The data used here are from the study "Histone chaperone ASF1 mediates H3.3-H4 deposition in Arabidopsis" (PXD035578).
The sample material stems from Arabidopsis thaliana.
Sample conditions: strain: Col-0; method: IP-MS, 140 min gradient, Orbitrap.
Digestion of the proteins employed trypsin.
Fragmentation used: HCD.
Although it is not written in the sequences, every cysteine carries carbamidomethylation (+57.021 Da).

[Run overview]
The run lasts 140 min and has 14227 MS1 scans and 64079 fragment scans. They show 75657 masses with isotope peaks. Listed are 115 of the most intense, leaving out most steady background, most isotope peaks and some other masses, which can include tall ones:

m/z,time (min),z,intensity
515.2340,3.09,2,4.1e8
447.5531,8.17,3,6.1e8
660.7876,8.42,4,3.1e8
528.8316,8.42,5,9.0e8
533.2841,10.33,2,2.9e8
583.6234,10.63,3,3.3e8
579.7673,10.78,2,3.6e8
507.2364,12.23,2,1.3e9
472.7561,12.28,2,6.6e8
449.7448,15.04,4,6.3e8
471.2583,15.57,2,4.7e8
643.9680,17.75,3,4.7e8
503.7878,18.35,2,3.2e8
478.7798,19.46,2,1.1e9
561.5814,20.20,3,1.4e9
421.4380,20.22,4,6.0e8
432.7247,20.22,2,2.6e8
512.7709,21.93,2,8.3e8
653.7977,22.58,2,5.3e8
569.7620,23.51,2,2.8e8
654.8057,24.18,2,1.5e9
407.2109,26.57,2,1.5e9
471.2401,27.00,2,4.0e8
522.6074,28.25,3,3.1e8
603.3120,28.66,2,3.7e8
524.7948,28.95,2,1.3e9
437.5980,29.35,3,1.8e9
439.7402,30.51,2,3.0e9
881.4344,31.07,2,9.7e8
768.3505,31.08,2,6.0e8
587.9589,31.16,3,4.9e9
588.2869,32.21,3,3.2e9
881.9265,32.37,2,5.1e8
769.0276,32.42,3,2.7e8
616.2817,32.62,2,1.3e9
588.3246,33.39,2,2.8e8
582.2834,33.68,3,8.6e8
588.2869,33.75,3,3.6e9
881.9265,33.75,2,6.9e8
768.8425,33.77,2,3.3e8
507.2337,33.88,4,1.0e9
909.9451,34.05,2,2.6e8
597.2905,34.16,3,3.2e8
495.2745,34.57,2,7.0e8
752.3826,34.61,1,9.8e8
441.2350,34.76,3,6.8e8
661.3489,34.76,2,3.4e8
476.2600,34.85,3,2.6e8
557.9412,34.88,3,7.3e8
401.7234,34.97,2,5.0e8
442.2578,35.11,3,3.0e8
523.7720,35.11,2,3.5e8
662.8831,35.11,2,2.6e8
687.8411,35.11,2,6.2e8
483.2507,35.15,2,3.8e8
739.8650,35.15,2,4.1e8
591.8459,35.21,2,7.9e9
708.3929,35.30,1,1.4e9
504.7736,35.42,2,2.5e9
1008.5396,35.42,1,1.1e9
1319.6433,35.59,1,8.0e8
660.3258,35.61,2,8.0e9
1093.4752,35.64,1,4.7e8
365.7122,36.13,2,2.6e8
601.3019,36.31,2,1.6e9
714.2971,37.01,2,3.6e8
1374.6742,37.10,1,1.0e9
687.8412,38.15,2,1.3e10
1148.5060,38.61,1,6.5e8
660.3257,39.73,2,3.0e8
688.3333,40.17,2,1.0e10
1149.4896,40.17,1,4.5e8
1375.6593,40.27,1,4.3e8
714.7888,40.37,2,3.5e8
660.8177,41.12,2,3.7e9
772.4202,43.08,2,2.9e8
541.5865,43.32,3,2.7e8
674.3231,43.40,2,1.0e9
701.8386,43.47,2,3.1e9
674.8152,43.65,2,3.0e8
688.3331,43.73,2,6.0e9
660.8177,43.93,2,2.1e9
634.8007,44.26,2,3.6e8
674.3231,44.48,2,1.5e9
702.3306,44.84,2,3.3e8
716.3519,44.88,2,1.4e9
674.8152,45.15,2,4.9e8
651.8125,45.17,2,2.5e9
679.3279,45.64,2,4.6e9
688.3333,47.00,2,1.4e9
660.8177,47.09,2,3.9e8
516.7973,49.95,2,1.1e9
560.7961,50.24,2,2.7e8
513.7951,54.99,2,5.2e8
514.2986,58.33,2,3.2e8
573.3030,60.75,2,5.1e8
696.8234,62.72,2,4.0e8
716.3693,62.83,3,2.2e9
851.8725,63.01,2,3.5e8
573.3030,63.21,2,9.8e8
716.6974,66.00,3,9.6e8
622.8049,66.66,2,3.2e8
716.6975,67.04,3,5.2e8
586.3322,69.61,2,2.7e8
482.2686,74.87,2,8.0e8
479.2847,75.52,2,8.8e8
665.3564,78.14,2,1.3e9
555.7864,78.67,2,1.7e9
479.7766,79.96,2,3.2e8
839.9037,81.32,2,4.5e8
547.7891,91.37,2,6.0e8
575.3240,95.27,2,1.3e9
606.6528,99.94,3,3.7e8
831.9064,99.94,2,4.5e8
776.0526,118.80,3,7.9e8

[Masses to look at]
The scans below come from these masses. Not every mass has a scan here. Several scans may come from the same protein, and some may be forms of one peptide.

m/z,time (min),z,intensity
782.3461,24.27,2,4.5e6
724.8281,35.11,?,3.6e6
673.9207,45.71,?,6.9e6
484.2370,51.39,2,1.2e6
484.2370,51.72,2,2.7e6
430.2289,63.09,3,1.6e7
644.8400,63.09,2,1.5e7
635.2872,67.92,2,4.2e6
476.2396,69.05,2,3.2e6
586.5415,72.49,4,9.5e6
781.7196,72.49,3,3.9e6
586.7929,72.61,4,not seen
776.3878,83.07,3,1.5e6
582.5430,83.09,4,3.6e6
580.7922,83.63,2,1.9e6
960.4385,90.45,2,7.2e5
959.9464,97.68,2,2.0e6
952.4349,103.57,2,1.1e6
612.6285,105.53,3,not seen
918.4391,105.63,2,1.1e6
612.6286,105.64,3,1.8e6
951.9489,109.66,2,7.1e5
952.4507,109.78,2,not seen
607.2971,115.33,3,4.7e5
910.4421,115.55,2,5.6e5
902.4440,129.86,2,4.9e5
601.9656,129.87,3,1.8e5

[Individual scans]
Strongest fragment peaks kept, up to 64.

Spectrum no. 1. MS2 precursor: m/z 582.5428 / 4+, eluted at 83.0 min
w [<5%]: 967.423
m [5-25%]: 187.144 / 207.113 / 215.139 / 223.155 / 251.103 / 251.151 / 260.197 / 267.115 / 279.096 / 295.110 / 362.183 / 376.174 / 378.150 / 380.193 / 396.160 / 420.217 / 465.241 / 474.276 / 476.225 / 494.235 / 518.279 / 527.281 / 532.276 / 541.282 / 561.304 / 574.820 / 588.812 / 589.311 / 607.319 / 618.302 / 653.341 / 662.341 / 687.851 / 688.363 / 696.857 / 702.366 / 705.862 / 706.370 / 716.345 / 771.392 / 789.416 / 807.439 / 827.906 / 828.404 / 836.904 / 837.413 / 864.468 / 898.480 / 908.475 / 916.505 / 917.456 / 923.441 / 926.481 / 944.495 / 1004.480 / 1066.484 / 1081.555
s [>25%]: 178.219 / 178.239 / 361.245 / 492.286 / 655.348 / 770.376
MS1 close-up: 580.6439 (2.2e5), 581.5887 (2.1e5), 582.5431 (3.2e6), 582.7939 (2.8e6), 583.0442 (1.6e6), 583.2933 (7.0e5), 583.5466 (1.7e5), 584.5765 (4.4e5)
Peak labels: 260.197 y2 +LK; 361.245 y3 +T; 492.286 y4 +M; 655.348 y5 +Y; 770.376 y6 +D; 917.456 y7 +F; 1004.480 y8 +S; 380.193 b3 +ELH; 494.235 b4 +N; 607.319 b5 +L; 807.439 b7 +VT; 944.495 b8 +H; 1081.555 b9 +H; 541.282 b9++; 662.341 b11++ +IE; 705.862 b12++ +S; 836.904 b14++ +FD; 474.276 y4-H2O; 362.183 b3-H2O; 476.225 b4-H2O; 589.311 b5-H2O; 789.416 b7-H2O; 926.481 b8-H2O; 532.276 b9-H2O++; 588.812 b10-H2O++; 653.341 b11-H2O++; 696.857 b12-H2O++; 827.906 b14-H2O++; 828.404 b14-NH3++; 215.139 a2; 916.505 a8; 223.155 int LH-CO; 251.103 int DY-CO; 251.151 int LH; 267.115 int YM-CO; 279.096 int DY; 295.110 int YM; 376.174 int THH; 378.150 int YMT-H2O; 396.160 int YMT; 837.413 b14++ isotope
Candidate peptides:
1. ELHNLVTHHIESFDYMTLK (confident, 99%)
From: DNA-directed RNA polymerase I subunit 2 (NRPA2, F4I366)

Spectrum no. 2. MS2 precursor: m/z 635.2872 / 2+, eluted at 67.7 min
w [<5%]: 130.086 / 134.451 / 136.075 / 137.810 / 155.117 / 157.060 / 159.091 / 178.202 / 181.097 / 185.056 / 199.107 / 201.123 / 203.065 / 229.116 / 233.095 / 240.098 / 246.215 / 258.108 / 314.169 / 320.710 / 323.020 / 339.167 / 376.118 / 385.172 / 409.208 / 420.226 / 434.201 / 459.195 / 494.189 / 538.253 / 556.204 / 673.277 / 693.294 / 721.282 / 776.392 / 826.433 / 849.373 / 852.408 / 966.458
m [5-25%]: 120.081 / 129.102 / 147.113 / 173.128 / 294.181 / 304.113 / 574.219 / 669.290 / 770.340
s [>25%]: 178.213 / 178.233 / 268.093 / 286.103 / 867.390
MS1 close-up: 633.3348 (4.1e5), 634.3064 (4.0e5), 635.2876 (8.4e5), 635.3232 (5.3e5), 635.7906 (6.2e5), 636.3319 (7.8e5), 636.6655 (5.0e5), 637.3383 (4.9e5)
Peak labels: 147.113 y1 +K; 294.181 y2 +F; 409.208 y3 +D; 538.253 y4 +E; 669.290 y5 +M; 770.340 y6 +T; 867.390 y7 +P; 434.201 y7++; 966.458 y8 +V; 203.065 b2 +DS; 304.113 b3 +T; 129.102 y1-H2O; 130.086 y1-NH3; 849.373 y7-H2O; 185.056 b2-H2O; 286.103 b3-H2O; 385.172 b4-H2O; 376.118 int MED; 574.219 int PTMED; 721.282 int PTMEDF; 120.081 Imm-F
Candidate peptides:
1. DSTVPTMEDFK (confident, 99%)
From: DNA-directed RNA polymerase I subunit 2 (NRPA2, F4I366)

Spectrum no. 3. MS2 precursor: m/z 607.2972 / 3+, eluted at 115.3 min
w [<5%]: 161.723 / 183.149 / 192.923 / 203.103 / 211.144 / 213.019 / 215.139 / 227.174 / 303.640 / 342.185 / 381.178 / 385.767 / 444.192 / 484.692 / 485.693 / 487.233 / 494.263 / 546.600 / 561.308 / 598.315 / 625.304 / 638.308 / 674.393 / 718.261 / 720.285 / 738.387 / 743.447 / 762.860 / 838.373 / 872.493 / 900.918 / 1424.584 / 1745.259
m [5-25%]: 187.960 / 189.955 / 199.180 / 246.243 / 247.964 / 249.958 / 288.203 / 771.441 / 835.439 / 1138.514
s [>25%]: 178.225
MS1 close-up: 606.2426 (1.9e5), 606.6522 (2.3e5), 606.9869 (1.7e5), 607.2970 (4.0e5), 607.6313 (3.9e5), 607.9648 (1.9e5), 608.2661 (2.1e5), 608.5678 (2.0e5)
Peak labels: 381.178 y3 +M[+15.9949]SK; 494.263 y4 +L; 625.304 y5 +M; 738.387 y6 +I; 835.439 y7 +P; 838.373 b7; 561.308 y5-CH4SO; 674.393 y6-CH4SO; 771.441 y7-CH4SO
Candidate peptides:
1. DKFDFGQFPIMLM[+15.9949]SK (probable, 90%)
From: DNA-directed RNA polymerase I subunit 2 (NRPA2, F4I366)

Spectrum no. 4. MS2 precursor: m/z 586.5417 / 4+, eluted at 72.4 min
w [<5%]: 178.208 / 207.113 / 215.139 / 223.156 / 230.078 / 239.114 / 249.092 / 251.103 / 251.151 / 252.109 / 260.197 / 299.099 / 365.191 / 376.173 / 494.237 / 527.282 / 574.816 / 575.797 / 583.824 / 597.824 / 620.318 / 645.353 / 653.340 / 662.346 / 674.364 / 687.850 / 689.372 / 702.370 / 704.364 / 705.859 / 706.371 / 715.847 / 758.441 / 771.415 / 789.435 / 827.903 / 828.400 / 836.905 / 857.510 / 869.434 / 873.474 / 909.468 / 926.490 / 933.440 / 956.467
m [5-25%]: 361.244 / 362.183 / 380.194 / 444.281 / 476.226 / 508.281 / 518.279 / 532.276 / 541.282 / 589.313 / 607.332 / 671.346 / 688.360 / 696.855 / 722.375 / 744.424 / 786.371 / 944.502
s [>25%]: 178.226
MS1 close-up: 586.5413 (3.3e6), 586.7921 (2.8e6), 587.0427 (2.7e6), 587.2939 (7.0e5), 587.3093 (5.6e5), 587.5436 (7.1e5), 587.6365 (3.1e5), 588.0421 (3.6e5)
Relative to scan 1, the neutral mass is about 16.00 Da heavier. The peaks in common include scan 1's b4, b8, b9++, b11++, b12++, b14++, y2 and y3. Moved by the same mass: that scan's y4 to 508.281, y5 to 671.346, y6 to 786.371, y7 to 933.440.
Peak labels: 260.197 y2 +LK; 361.244 y3 +T; 508.281 y4 +M[+15.9949]; 671.346 y5 +Y; 786.371 y6 +D; 933.440 y7 +F; 380.194 b3 +ELH; 494.237 b4 +N; 944.502 b8; 541.282 b9++ +H; 597.824 b10++ +I; 662.346 b11++ +E; 705.859 b12++ +S; 836.905 b14++ +FD; 444.281 y4-CH4SO; 653.340 y5-H2O; 722.375 y6-CH4SO; 362.183 b3-H2O; 476.226 b4-H2O; 589.313 b5-H2O; 926.490 b8-H2O; 532.276 b9-H2O++; 696.855 b12-H2O++; 827.903 b14-H2O++; 828.400 b14-NH3++; 215.139 a2; 365.191 int LHN; 376.173 int THH
Candidate peptides:
1. ELHNLVTHHIESFDYM[+15.9949]TLK (confident, 99%)
From: DNA-directed RNA polymerase I subunit 2 (NRPA2, F4I366)

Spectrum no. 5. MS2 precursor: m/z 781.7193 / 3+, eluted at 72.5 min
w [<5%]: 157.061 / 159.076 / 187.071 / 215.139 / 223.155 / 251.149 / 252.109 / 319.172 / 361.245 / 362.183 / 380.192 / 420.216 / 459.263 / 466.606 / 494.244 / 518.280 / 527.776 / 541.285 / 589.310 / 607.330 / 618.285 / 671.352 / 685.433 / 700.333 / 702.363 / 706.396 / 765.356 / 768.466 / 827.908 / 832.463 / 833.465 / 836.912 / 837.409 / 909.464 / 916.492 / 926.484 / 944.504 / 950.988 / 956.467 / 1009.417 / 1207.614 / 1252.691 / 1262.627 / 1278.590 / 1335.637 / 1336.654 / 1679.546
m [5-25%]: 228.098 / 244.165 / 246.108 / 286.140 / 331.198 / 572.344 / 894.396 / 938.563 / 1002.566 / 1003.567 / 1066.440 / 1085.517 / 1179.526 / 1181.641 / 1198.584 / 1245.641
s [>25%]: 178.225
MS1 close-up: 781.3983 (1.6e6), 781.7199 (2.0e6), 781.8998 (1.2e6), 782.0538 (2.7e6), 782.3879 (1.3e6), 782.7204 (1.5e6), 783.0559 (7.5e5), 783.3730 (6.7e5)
Same neutral mass as scan 4, in a different charge state and at about the same time. Recurring here: scan 4's b3, b4, b8, b9++, b14++, y3 and y5.
Peak labels: 361.245 y3 +TLK; 671.352 y5 +YM[+15.9949]; 1262.627 y10; 700.333 y11++ +H; 380.192 b3 +ELH; 494.244 b4 +N; 607.330 b5 +L; 706.396 b6 +V; 944.504 b8 +TH; 541.285 b9++ +H; 836.912 b14++; 362.183 b3-H2O; 589.310 b5-H2O; 926.484 b8-H2O; 827.908 b14-H2O++; 215.139 a2; 837.409 b14++ isotope
Candidate peptides:
1. ELHNLVTHHIESFDYM[+15.9949]TLK (probable, 90%)
From: DNA-directed RNA polymerase I subunit 2 (NRPA2, F4I366)

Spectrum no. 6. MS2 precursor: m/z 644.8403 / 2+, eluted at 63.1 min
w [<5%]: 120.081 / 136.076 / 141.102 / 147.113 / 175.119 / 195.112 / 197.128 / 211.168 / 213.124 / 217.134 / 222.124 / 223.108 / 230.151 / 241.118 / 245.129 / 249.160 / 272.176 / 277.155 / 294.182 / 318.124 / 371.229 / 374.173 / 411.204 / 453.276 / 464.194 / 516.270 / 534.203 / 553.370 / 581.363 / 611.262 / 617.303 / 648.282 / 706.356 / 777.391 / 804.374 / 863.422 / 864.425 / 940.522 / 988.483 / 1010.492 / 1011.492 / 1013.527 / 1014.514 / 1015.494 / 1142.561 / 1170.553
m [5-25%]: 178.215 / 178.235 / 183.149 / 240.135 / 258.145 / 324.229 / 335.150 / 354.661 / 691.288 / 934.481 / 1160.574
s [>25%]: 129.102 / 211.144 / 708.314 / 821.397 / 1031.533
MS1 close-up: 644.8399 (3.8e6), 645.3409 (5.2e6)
Peak labels: 175.119 y1 +R; 335.150 y2 +C; 464.194 y3 +E; 611.262 y4 +F; 708.314 y5 +P; 354.661 y5++; 821.397 y6 +L; 411.204 y6++; 934.481 y7 +L; 1031.533 y8 +P; 516.270 y8++; 1160.574 y9 +E; 258.145 b2 +KE; 581.363 b5 +PLL; 318.124 y2-NH3; 691.288 y5-NH3; 804.374 y6-NH3; 1013.527 y8-H2O; 1014.514 y8-NH3; 1142.561 y9-H2O; 240.135 b2-H2O; 241.118 b2-NH3; 230.151 a2; 553.370 a5; 183.149 int PL-CO; 211.144 int PL; 217.134 int PF-CO; 245.129 int PF; 324.229 int PLL; 374.173 int PFE; 534.203 int PFEC; 120.081 Imm-F
Candidate peptides:
1. KEPLLPFECR (confident, 99%)
From: DNA-directed RNA polymerase I subunit 2 (NRPA2, F4I366)

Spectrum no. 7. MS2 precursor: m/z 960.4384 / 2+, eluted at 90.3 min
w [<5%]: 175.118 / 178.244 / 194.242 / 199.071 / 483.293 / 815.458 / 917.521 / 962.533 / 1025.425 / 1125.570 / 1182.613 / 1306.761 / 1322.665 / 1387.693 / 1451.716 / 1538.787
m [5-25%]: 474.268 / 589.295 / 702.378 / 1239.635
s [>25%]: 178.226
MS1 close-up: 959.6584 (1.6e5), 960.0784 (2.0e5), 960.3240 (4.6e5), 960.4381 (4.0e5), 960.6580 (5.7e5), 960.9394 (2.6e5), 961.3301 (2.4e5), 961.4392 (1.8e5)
Peak labels: 175.118 y1 +R; 474.268 y4 +GIE; 589.295 y5 +N[+0.9840]; 702.378 y6 +L; 815.458 y7 +I; 962.533 y8 +F; 1182.613 y10 +GY; 1239.635 y11 +G; 1322.665 y12-CH4SO; 1451.716 y13-CH4SO; 199.071 b2-H2O
Candidate peptides:
1. ESTSEM[+15.9949]GGYFILN[+0.9840]GIER (confident, 99%)
From: DNA-directed RNA polymerase I subunit 2 (NRPA2, F4I366)

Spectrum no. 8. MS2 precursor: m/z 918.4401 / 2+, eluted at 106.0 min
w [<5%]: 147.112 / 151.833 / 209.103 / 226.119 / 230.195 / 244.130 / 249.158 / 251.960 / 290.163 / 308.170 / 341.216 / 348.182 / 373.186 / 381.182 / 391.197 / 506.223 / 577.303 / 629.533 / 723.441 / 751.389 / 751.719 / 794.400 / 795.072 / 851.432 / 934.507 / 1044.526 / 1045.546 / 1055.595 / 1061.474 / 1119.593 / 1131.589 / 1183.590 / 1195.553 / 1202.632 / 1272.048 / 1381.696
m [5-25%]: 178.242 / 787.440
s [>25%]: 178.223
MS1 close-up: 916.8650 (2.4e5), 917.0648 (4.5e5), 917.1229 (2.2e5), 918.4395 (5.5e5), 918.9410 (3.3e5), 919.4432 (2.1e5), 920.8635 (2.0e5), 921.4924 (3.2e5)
Peak labels: 147.112 y1 +K; 381.182 y3 +M[+15.9949]S; 851.432 y7; 1183.590 y10 +GQF; 244.130 b2 +DK; 391.197 b3 +F; 506.223 b4 +D; 577.303 y5-CH4SO; 787.440 y7-CH4SO; 934.507 y8-CH4SO; 1119.593 y10-CH4SO; 226.119 b2-H2O; 373.186 b3-H2O
Candidate peptides:
1. DKFDFGQFPIM[+15.9949]LM[+15.9949]SK (probable, 90%)
From: DNA-directed RNA polymerase I subunit 2 (NRPA2, F4I366)

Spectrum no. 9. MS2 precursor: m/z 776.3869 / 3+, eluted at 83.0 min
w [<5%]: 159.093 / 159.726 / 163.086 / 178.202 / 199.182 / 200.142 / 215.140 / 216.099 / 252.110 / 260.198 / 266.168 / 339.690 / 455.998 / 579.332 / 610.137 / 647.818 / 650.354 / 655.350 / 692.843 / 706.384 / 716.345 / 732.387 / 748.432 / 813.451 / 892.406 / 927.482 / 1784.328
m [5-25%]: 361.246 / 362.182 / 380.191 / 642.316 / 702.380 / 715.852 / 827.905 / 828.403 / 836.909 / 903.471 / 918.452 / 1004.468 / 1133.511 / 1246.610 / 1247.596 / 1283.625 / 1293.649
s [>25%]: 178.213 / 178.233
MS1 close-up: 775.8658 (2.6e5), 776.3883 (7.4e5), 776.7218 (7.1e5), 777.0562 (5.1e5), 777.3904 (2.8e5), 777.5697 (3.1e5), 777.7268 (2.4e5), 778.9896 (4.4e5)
Same neutral mass as scan 1, in a different charge state and at about the same time. Shared peaks include scan 1's b3, b14++, y2, y3, y5 and y8.
Peak labels: 260.198 y2 +LK; 361.246 y3 +T; 655.350 y5 +YM; 1004.468 y8 +SFD; 1133.511 y9 +E; 1246.610 y10 +I; 380.191 b3 +ELH; 706.384 b6 +NLV; 836.909 b14++; 918.452 b15++ +Y; 362.182 b3-H2O; 927.482 b8-NH3; 827.905 b14-H2O++; 828.403 b14-NH3++; 215.140 a2
Candidate peptides:
1. ELHNLVTHHIESFDYMTLK (confident, 99%)
From: DNA-directed RNA polymerase I subunit 2 (NRPA2, F4I366)

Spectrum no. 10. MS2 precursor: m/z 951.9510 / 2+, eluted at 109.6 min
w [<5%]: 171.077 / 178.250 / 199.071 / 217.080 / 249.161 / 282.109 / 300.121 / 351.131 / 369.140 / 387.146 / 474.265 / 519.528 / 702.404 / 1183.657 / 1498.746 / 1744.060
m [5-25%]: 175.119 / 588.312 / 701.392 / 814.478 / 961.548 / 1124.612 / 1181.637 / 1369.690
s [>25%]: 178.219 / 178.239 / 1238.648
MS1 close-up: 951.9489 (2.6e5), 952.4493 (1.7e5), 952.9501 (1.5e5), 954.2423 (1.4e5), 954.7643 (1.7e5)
Peak labels: 175.119 y1 +R; 474.265 y4 +GIE; 588.312 y5 +N; 701.392 y6 +L; 814.478 y7 +I; 961.548 y8 +F; 1124.612 y9 +Y; 1181.637 y10 +G; 1238.648 y11 +G; 1369.690 y12 +M; 1498.746 y13 +E; 217.080 b2 +ES; 199.071 b2-H2O; 300.121 b3-H2O; 387.146 b4-H2O
Candidate peptides:
1. ESTSEMGGYFILNGIER (confident, 99%)
From: DNA-directed RNA polymerase I subunit 2 (NRPA2, F4I366)

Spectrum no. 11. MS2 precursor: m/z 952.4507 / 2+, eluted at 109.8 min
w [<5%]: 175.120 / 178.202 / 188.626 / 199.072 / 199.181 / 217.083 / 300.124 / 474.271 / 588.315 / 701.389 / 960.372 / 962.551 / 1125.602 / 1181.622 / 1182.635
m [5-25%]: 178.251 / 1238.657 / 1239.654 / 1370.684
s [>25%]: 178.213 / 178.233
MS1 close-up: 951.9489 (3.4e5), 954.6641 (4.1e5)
Peak labels: 175.120 y1 +R; 474.271 y4 +GIE; 588.315 y5 +N; 701.389 y6 +L; 1181.622 y10; 1238.657 y11 +G; 217.083 b2 +ES; 199.072 b2-H2O; 300.124 b3-H2O; 1182.635 y10 isotope; 1239.654 y11 isotope
Candidate peptides:
1. ESTSEMGGYFILNGIER at M+1 (likely, 80%)
2. ESTSEMGGYFILN[+0.9840]GIER (unlikely, 10%)
Deamidation and a 13C precursor both add about 1 Da.
From: DNA-directed RNA polymerase I subunit 2 (NRPA2, F4I366)

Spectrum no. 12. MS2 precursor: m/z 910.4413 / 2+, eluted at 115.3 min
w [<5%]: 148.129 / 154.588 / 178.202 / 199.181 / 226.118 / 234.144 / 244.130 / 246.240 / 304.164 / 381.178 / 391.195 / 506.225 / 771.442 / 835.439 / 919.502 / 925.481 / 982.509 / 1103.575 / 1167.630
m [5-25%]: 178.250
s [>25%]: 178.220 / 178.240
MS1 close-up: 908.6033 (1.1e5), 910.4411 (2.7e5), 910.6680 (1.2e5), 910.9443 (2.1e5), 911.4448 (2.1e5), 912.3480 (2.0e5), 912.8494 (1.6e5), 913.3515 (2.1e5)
Against scan 8, this peptide measures about 16.00 Da lighter. The peaks in common include scan 8's b2, b3, b4 and y3. Shifted by that mass: that scan's y7 to 835.439.
Peak labels: 234.144 y2 +SK; 381.178 y3 +M[+15.9949]; 835.439 y7; 982.509 y8 +F; 244.130 b2 +DK; 391.195 b3 +F; 506.225 b4 +D; 771.442 y7-CH4SO; 226.118 b2-H2O
Candidate peptides:
1. DKFDFGQFPIMLM[+15.9949]SK (probable, 85%)
2. DKFDFGQFPIM[+15.9949]LMSK (unlikely, 5%)
Same sequence; the site is what is uncertain.
From: DNA-directed RNA polymerase I subunit 2 (NRPA2, F4I366)

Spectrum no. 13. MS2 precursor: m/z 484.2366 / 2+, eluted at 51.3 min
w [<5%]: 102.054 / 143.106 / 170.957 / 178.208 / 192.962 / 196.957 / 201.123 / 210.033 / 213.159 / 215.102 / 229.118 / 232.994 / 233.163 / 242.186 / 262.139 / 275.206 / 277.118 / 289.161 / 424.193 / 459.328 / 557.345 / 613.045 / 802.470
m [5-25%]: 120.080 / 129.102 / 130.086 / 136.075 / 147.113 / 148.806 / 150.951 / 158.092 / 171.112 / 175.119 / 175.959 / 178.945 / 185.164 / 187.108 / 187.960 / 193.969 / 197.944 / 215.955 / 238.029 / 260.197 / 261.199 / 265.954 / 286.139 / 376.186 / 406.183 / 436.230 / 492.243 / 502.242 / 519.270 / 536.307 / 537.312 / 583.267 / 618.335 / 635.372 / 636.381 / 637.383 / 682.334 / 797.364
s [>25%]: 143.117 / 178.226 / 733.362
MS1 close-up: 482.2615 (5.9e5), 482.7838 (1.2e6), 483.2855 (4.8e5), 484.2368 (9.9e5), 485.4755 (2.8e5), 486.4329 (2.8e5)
Peak labels: 175.119 y1 +R; 289.161 y2 +N; 436.230 y3 +F; 583.267 y4 +M[+15.9949]; 682.334 y5 +V; 797.364 y6 +D; 171.112 b2 +GL; 286.139 b3 +D; 158.092 y1-NH3; 519.270 y4-CH4SO; 618.335 y5-CH4SO; 733.362 y6-CH4SO; 143.117 a2; 120.080 Imm-F
Candidate peptides:
1. GLDVM[+15.9949]FNR (confident, 99%)
From: DNA-directed RNA polymerase I subunit 2 (NRPA2, F4I366)

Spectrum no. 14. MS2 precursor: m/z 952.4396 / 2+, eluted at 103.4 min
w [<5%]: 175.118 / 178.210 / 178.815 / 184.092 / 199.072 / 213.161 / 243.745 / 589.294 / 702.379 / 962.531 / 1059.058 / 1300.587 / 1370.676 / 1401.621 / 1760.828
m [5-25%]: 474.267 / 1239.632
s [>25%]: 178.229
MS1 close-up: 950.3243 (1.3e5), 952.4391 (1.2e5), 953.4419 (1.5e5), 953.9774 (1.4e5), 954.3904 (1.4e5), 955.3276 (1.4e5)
Relative to scan 10, this peptide measures about 0.98 Da heavier. Recurring here: that scan's y1 and y4. Moved by the same mass: that scan's y5 to 589.294, y6 to 702.379, y8 to 962.531, y11 to 1239.632, y12 to 1370.676.
Peak labels: 175.118 y1 +R; 474.267 y4 +GIE; 589.294 y5 +N[+0.9840]; 702.379 y6 +L; 962.531 y8 +FI; 1239.632 y11 +GGY; 1370.676 y12 +M; 199.072 b2-H2O
Candidate peptides:
1. ESTSEMGGYFILN[+0.9840]GIER (probable, 90%)
From: DNA-directed RNA polymerase I subunit 2 (NRPA2, F4I366)

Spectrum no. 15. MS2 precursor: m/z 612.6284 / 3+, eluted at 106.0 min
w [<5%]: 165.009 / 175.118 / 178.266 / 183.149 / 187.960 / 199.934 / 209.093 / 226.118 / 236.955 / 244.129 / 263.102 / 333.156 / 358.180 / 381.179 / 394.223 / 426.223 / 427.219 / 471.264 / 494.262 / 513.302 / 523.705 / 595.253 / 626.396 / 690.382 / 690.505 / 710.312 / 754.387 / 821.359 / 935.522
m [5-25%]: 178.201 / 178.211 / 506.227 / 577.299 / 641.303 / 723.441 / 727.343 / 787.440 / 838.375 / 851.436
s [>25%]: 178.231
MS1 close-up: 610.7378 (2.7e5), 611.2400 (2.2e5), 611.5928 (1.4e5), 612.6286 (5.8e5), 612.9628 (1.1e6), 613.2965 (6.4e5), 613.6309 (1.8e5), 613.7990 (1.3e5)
The same neutral mass as scan 8, in a different charge state and at about the same time. The peaks in common include scan 8's b2, b4, y3 and y7.
Peak labels: 381.179 y3 +M[+15.9949]SK; 494.262 y4 +L; 641.303 y5 +M[+15.9949]; 754.387 y6 +I; 851.436 y7 +P; 426.223 y7++; 244.129 b2 +DK; 506.227 b4 +FD; 710.312 b6 +FG; 838.375 b7 +Q; 577.299 y5-CH4SO; 690.382 y6-CH4SO; 787.440 y7-CH4SO; 394.223 y7-CH4SO++; 226.118 b2-H2O; 821.359 b7-NH3
Candidate peptides:
1. DKFDFGQFPIM[+15.9949]LM[+15.9949]SK (confident, 99%)
From: DNA-directed RNA polymerase I subunit 2 (NRPA2, F4I366)

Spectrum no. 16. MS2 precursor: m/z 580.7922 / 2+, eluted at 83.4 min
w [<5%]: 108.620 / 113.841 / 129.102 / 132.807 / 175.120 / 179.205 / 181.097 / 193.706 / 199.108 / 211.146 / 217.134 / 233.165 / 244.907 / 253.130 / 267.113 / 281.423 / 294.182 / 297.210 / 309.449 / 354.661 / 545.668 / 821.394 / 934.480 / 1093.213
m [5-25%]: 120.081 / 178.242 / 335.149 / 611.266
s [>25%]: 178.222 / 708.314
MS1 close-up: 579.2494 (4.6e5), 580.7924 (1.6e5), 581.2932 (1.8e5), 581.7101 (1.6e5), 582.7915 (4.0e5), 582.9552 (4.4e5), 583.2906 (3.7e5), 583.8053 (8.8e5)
Compared with scan 6, this peptide measures about 128.10 Da lighter. The peaks in common include scan 6's y1, y2, y4, y5, y5++, y6 and y7.
Peak labels: 175.120 y1 +R; 335.149 y2 +C; 611.266 y4 +FE; 708.314 y5 +P; 354.661 y5++; 821.394 y6 +L; 934.480 y7 +L; 199.108 a2; 120.081 Imm-F
Candidate peptides:
1. EPLLPFECR (confident, 99%)
From: DNA-directed RNA polymerase I subunit 2 (NRPA2, F4I366)

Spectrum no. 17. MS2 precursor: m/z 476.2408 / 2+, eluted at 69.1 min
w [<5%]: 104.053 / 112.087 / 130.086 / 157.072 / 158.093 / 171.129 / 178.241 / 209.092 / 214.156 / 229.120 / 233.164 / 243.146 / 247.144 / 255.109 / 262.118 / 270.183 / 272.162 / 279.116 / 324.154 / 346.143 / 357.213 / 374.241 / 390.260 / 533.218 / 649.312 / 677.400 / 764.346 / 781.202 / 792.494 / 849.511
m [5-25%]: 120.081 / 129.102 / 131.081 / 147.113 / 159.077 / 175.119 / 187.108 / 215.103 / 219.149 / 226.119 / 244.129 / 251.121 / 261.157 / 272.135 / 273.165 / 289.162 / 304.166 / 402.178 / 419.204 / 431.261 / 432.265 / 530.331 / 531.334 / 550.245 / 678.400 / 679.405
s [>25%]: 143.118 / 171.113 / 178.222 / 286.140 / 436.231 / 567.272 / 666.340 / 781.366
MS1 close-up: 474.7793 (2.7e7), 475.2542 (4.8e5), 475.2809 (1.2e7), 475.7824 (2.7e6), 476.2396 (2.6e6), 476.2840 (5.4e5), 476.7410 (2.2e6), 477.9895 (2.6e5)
Compared with scan 13, the neutral mass is about 15.99 Da lighter. Shared peaks include scan 13's b2, b3, y1, y2 and y3. Shifted by that mass: scan 13's y4 to 567.272, y5 to 666.340, y6 to 781.366.
Peak labels: 175.119 y1 +R; 289.162 y2 +N; 436.231 y3 +F; 567.272 y4 +M; 666.340 y5 +V; 781.366 y6 +D; 171.113 b2 +GL; 286.140 b3 +D; 158.093 y1-NH3; 272.135 y2-NH3; 419.204 y3-NH3; 550.245 y4-NH3; 649.312 y5-NH3; 764.346 y6-NH3; 143.118 a2; 187.108 int DV-CO; 215.103 int DV; 229.120 int LD; 251.121 int MF-CO; 262.118 int FN; 279.116 int MF; 346.143 int DVM; 104.053 Imm-M; 112.087 Imm-R-NH3; 120.081 Imm-F
Candidate peptides:
1. GLDVMFNR (confident, 99%)
From: DNA-directed RNA polymerase I subunit 2 (NRPA2, F4I366)
Probably mixed in: TGLFVGLNK (2+), giving 147.113 y1; 159.077 b2; 261.157 y2; 272.162 b3; 374.241 y3; 431.261 y4; 530.331 y5; 677.400 y6

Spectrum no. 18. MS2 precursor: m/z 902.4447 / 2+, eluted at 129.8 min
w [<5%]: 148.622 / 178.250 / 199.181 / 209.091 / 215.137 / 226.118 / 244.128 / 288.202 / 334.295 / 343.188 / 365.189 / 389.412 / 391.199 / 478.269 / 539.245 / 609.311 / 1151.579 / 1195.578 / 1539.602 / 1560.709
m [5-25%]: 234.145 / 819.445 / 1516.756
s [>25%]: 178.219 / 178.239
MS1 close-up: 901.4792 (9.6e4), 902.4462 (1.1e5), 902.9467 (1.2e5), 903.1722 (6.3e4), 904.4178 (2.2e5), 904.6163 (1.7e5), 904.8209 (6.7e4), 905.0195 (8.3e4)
Relative to scan 12, this peptide measures about 15.99 Da lighter. The peaks in common include scan 12's b2, b3 and y2. Moved by the same mass: that scan's y3 to 365.189, y7 to 819.445.
Peak labels: 234.145 y2 +SK; 365.189 y3 +M; 478.269 y4 +L; 609.311 y5 +M; 819.445 y7 +PI; 1151.579 y10 +GQF; 244.128 b2 +DK; 391.199 b3 +F; 1195.578 b10; 226.118 b2-H2O
Candidate peptides:
1. DKFDFGQFPIMLMSK (confident, 99%)
From: DNA-directed RNA polymerase I subunit 2 (NRPA2, F4I366)

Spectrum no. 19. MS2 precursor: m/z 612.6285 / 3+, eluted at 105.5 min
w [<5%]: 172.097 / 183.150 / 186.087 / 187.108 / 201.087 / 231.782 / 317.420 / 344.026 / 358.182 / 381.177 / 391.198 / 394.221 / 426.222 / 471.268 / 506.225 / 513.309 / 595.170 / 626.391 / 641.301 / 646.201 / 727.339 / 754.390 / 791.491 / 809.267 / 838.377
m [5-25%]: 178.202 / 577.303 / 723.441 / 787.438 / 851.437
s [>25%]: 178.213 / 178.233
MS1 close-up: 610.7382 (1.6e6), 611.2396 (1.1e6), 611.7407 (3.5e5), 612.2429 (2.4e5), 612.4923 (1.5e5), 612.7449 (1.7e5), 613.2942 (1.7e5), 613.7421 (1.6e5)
The same precursor as scan 15 and at about the same time. Recurring here: scan 15's b4, b7, y3, y5, y6, y7 and y7++.
Peak labels: 381.177 y3 +M[+15.9949]SK; 641.301 y5 +M[+15.9949]L; 754.390 y6 +I; 851.437 y7 +P; 426.222 y7++; 391.198 b3 +DKF; 506.225 b4 +D; 838.377 b7 +FGQ; 577.303 y5-CH4SO; 787.438 y7-CH4SO; 394.221 y7-CH4SO++
Candidate peptides:
1. DKFDFGQFPIM[+15.9949]LM[+15.9949]SK (probable, 90%)
From: DNA-directed RNA polymerase I subunit 2 (NRPA2, F4I366)

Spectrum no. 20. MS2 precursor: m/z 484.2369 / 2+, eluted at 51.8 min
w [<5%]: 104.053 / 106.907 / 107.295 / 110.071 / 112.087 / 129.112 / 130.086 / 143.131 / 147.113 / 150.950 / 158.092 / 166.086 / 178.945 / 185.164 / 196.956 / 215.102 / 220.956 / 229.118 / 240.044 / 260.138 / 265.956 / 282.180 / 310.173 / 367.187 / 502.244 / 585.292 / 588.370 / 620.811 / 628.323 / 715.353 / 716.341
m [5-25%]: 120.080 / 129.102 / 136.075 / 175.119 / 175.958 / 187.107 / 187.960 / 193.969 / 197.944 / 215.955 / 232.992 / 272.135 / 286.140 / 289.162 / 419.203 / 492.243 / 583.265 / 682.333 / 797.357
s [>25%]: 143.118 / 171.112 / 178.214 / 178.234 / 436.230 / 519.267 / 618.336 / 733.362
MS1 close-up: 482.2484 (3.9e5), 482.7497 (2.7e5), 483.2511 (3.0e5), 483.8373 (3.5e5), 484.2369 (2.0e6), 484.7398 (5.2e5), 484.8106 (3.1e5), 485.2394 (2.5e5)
Same precursor as scan 13 and at about the same time. Recurring here: that scan's b2, b3, y1, y2, y3, y4, y5 and y6.
Peak labels: 175.119 y1 +R; 289.162 y2 +N; 436.230 y3 +F; 583.265 y4 +M[+15.9949]; 682.333 y5 +V; 797.357 y6 +D; 171.112 b2 +GL; 286.140 b3 +D; 158.092 y1-NH3; 272.135 y2-NH3; 419.203 y3-NH3; 519.267 y4-CH4SO; 618.336 y5-CH4SO; 733.362 y6-CH4SO; 143.118 a2; 104.053 Imm-M; 112.087 Imm-R-NH3; 120.080 Imm-F
Candidate peptides:
1. GLDVM[+15.9949]FNR (confident, 99%)
From: DNA-directed RNA polymerase I subunit 2 (NRPA2, F4I366)

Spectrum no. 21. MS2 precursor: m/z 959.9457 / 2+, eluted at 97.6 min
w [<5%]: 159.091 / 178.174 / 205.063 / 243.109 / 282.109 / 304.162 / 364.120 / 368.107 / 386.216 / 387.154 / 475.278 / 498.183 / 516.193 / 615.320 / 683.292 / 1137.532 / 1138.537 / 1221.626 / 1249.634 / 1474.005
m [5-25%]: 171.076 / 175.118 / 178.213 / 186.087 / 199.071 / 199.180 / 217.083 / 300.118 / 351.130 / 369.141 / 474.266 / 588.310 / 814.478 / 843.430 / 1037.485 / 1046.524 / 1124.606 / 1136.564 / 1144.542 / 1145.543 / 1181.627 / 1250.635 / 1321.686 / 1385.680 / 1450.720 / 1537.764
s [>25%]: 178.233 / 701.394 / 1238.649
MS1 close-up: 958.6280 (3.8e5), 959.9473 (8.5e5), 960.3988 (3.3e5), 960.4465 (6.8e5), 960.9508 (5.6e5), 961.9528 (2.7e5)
Relative to scan 7, the neutral mass is about 0.99 Da lighter. Recurring here: scan 7's y1 and y4. Shifted by that mass: that scan's y5 to 588.310, y6 to 701.394, y7 to 814.478, y10 to 1181.627, y11 to 1238.649.
Peak labels: 175.118 y1 +R; 304.162 y2 +E; 474.266 y4 +GI; 588.310 y5 +N; 701.394 y6 +L; 814.478 y7 +I; 1124.606 y9 +YF; 1181.627 y10 +G; 1238.649 y11 +G; 1385.680 y12 +M[+15.9949]; 217.083 b2 +ES; 1221.626 y11-NH3; 1321.686 y12-CH4SO; 1537.764 y14-CH4SO; 199.071 b2-H2O; 300.118 b3-H2O; 387.154 b4-H2O; 516.193 b5-H2O; 205.063 int M[+15.9949]G
Candidate peptides:
1. ESTSEM[+15.9949]GGYFILNGIER (confident, 99%)
From: DNA-directed RNA polymerase I subunit 2 (NRPA2, F4I366)

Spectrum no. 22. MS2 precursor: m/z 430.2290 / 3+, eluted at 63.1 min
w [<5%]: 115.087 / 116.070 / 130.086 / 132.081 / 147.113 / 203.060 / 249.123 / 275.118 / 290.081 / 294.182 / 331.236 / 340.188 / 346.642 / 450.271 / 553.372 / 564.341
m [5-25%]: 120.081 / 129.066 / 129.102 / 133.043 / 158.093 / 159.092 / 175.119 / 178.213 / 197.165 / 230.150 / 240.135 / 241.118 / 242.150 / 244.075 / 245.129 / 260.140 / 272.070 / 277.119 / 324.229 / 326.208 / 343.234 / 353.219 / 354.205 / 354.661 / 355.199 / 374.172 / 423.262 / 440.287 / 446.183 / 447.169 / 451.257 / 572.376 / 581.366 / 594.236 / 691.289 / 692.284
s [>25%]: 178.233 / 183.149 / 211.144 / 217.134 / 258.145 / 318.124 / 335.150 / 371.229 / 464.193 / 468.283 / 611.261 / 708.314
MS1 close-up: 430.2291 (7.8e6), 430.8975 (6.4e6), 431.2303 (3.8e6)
Same neutral mass as scan 6, in a different charge state and at about the same time. Shared peaks include that scan's b2, b5, y1, y2, y3, y4, y5 and y5++.
Peak labels: 175.119 y1 +R; 335.150 y2 +C; 464.193 y3 +E; 611.261 y4 +F; 708.314 y5 +P; 354.661 y5++; 258.145 b2 +KE; 355.199 b3 +P; 468.283 b4 +L; 581.366 b5 +L; 158.093 y1-NH3; 318.124 y2-NH3; 446.183 y3-H2O; 447.169 y3-NH3; 594.236 y4-NH3; 691.289 y5-NH3; 240.135 b2-H2O; 241.118 b2-NH3; 450.271 b4-H2O; 451.257 b4-NH3; 564.341 b5-NH3; 230.150 a2; 440.287 a4; 553.372 a5; 183.149 int PL-CO; 211.144 int PL; 217.134 int PF-CO; 245.129 int PF; 249.123 int FE-CO; 272.070 int EC-H2O; 277.119 int FE; 290.081 int EC; 324.229 int PLL; 340.188 int EPL; 374.172 int PFE; 120.081 Imm-F; 133.043 Imm-C(cam)
Candidate peptides:
1. KEPLLPFECR (confident, 99%)
From: DNA-directed RNA polymerase I subunit 2 (NRPA2, F4I366)

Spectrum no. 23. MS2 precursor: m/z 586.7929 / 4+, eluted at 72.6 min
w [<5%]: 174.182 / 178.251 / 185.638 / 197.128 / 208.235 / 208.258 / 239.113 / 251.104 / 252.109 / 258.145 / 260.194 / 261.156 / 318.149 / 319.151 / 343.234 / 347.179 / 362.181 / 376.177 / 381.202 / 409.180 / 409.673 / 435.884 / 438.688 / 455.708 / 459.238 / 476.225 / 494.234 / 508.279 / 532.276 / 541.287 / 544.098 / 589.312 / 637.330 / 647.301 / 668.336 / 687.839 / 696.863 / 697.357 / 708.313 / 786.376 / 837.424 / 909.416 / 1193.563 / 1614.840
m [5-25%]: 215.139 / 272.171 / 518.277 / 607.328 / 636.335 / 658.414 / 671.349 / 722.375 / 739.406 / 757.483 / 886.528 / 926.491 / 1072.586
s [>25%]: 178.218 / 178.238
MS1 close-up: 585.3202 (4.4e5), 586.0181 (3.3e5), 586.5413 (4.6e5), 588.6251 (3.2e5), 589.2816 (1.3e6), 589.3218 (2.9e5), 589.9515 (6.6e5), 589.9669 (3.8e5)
Peak labels: 260.194 y2 +LK; 508.279 y4 +M[+15.9949]T; 671.349 y5 +Y; 786.376 y6 +D; 494.234 b4; 607.328 b5 +L; 541.287 b9++; 343.234 y3-H2O; 722.375 y6-CH4SO; 362.181 b3-H2O; 476.225 b4-H2O; 239.113 b4-NH3++; 589.312 b5-H2O; 926.491 b8-H2O; 532.276 b9-H2O++; 696.863 b12-H2O++; 697.357 b12-NH3++; 909.416 b15-H2O++; 215.139 a2
Candidate peptides:
1. ELHNLVTHHIESFDYM[+15.9949]TLK at M+1 (probable, 90%)
From: DNA-directed RNA polymerase I subunit 2 (NRPA2, F4I366)

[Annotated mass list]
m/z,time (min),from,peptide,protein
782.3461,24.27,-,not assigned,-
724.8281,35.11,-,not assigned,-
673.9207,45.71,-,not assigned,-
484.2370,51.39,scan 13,GLDVM[+15.9949]FNR,NRPA2
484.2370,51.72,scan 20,GLDVM[+15.9949]FNR,NRPA2
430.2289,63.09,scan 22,KEPLLPFECR,NRPA2
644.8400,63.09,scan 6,KEPLLPFECR,NRPA2
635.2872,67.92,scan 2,DSTVPTMEDFK,NRPA2
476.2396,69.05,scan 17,GLDVMFNR,NRPA2
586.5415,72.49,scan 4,ELHNLVTHHIESFDYM[+15.9949]TLK,NRPA2
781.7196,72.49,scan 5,ELHNLVTHHIESFDYM[+15.9949]TLK,NRPA2
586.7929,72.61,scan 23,ELHNLVTHHIESFDYM[+15.9949]TLK at M+1,NRPA2
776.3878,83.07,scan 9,ELHNLVTHHIESFDYMTLK,NRPA2
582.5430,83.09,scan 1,ELHNLVTHHIESFDYMTLK,NRPA2
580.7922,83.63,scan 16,EPLLPFECR,NRPA2
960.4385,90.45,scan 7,ESTSEM[+15.9949]GGYFILN[+0.9840]GIER,NRPA2
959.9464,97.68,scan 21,ESTSEM[+15.9949]GGYFILNGIER,NRPA2
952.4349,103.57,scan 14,ESTSEMGGYFILN[+0.9840]GIER,NRPA2
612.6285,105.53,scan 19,DKFDFGQFPIM[+15.9949]LM[+15.9949]SK,NRPA2
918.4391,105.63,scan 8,DKFDFGQFPIM[+15.9949]LM[+15.9949]SK,NRPA2
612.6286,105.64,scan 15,DKFDFGQFPIM[+15.9949]LM[+15.9949]SK,NRPA2
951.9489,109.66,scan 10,ESTSEMGGYFILNGIER,NRPA2
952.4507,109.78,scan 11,ESTSEMGGYFILNGIER at M+1 (uncertain),NRPA2
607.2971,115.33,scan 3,DKFDFGQFPIMLM[+15.9949]SK,NRPA2
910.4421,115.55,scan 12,DKFDFGQFPIMLM[+15.9949]SK (site uncertain),NRPA2
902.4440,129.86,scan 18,DKFDFGQFPIMLMSK,NRPA2
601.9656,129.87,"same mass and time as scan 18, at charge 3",DKFDFGQFPIMLMSK,NRPA2

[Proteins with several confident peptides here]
- Scans 1, 2, 3, 4, 5, 6, 7, 8, 9, 10, 11, 12, 13, 14, 15, 16, 17, 18, 19, 20, 21, 22 and 23: 7 peptides of DNA-directed RNA polymerase I subunit 2 (NRPA2, F4I366). These scans cover residues 7-44, 82-91, 117-131 and 148-164 of its 1178 residues.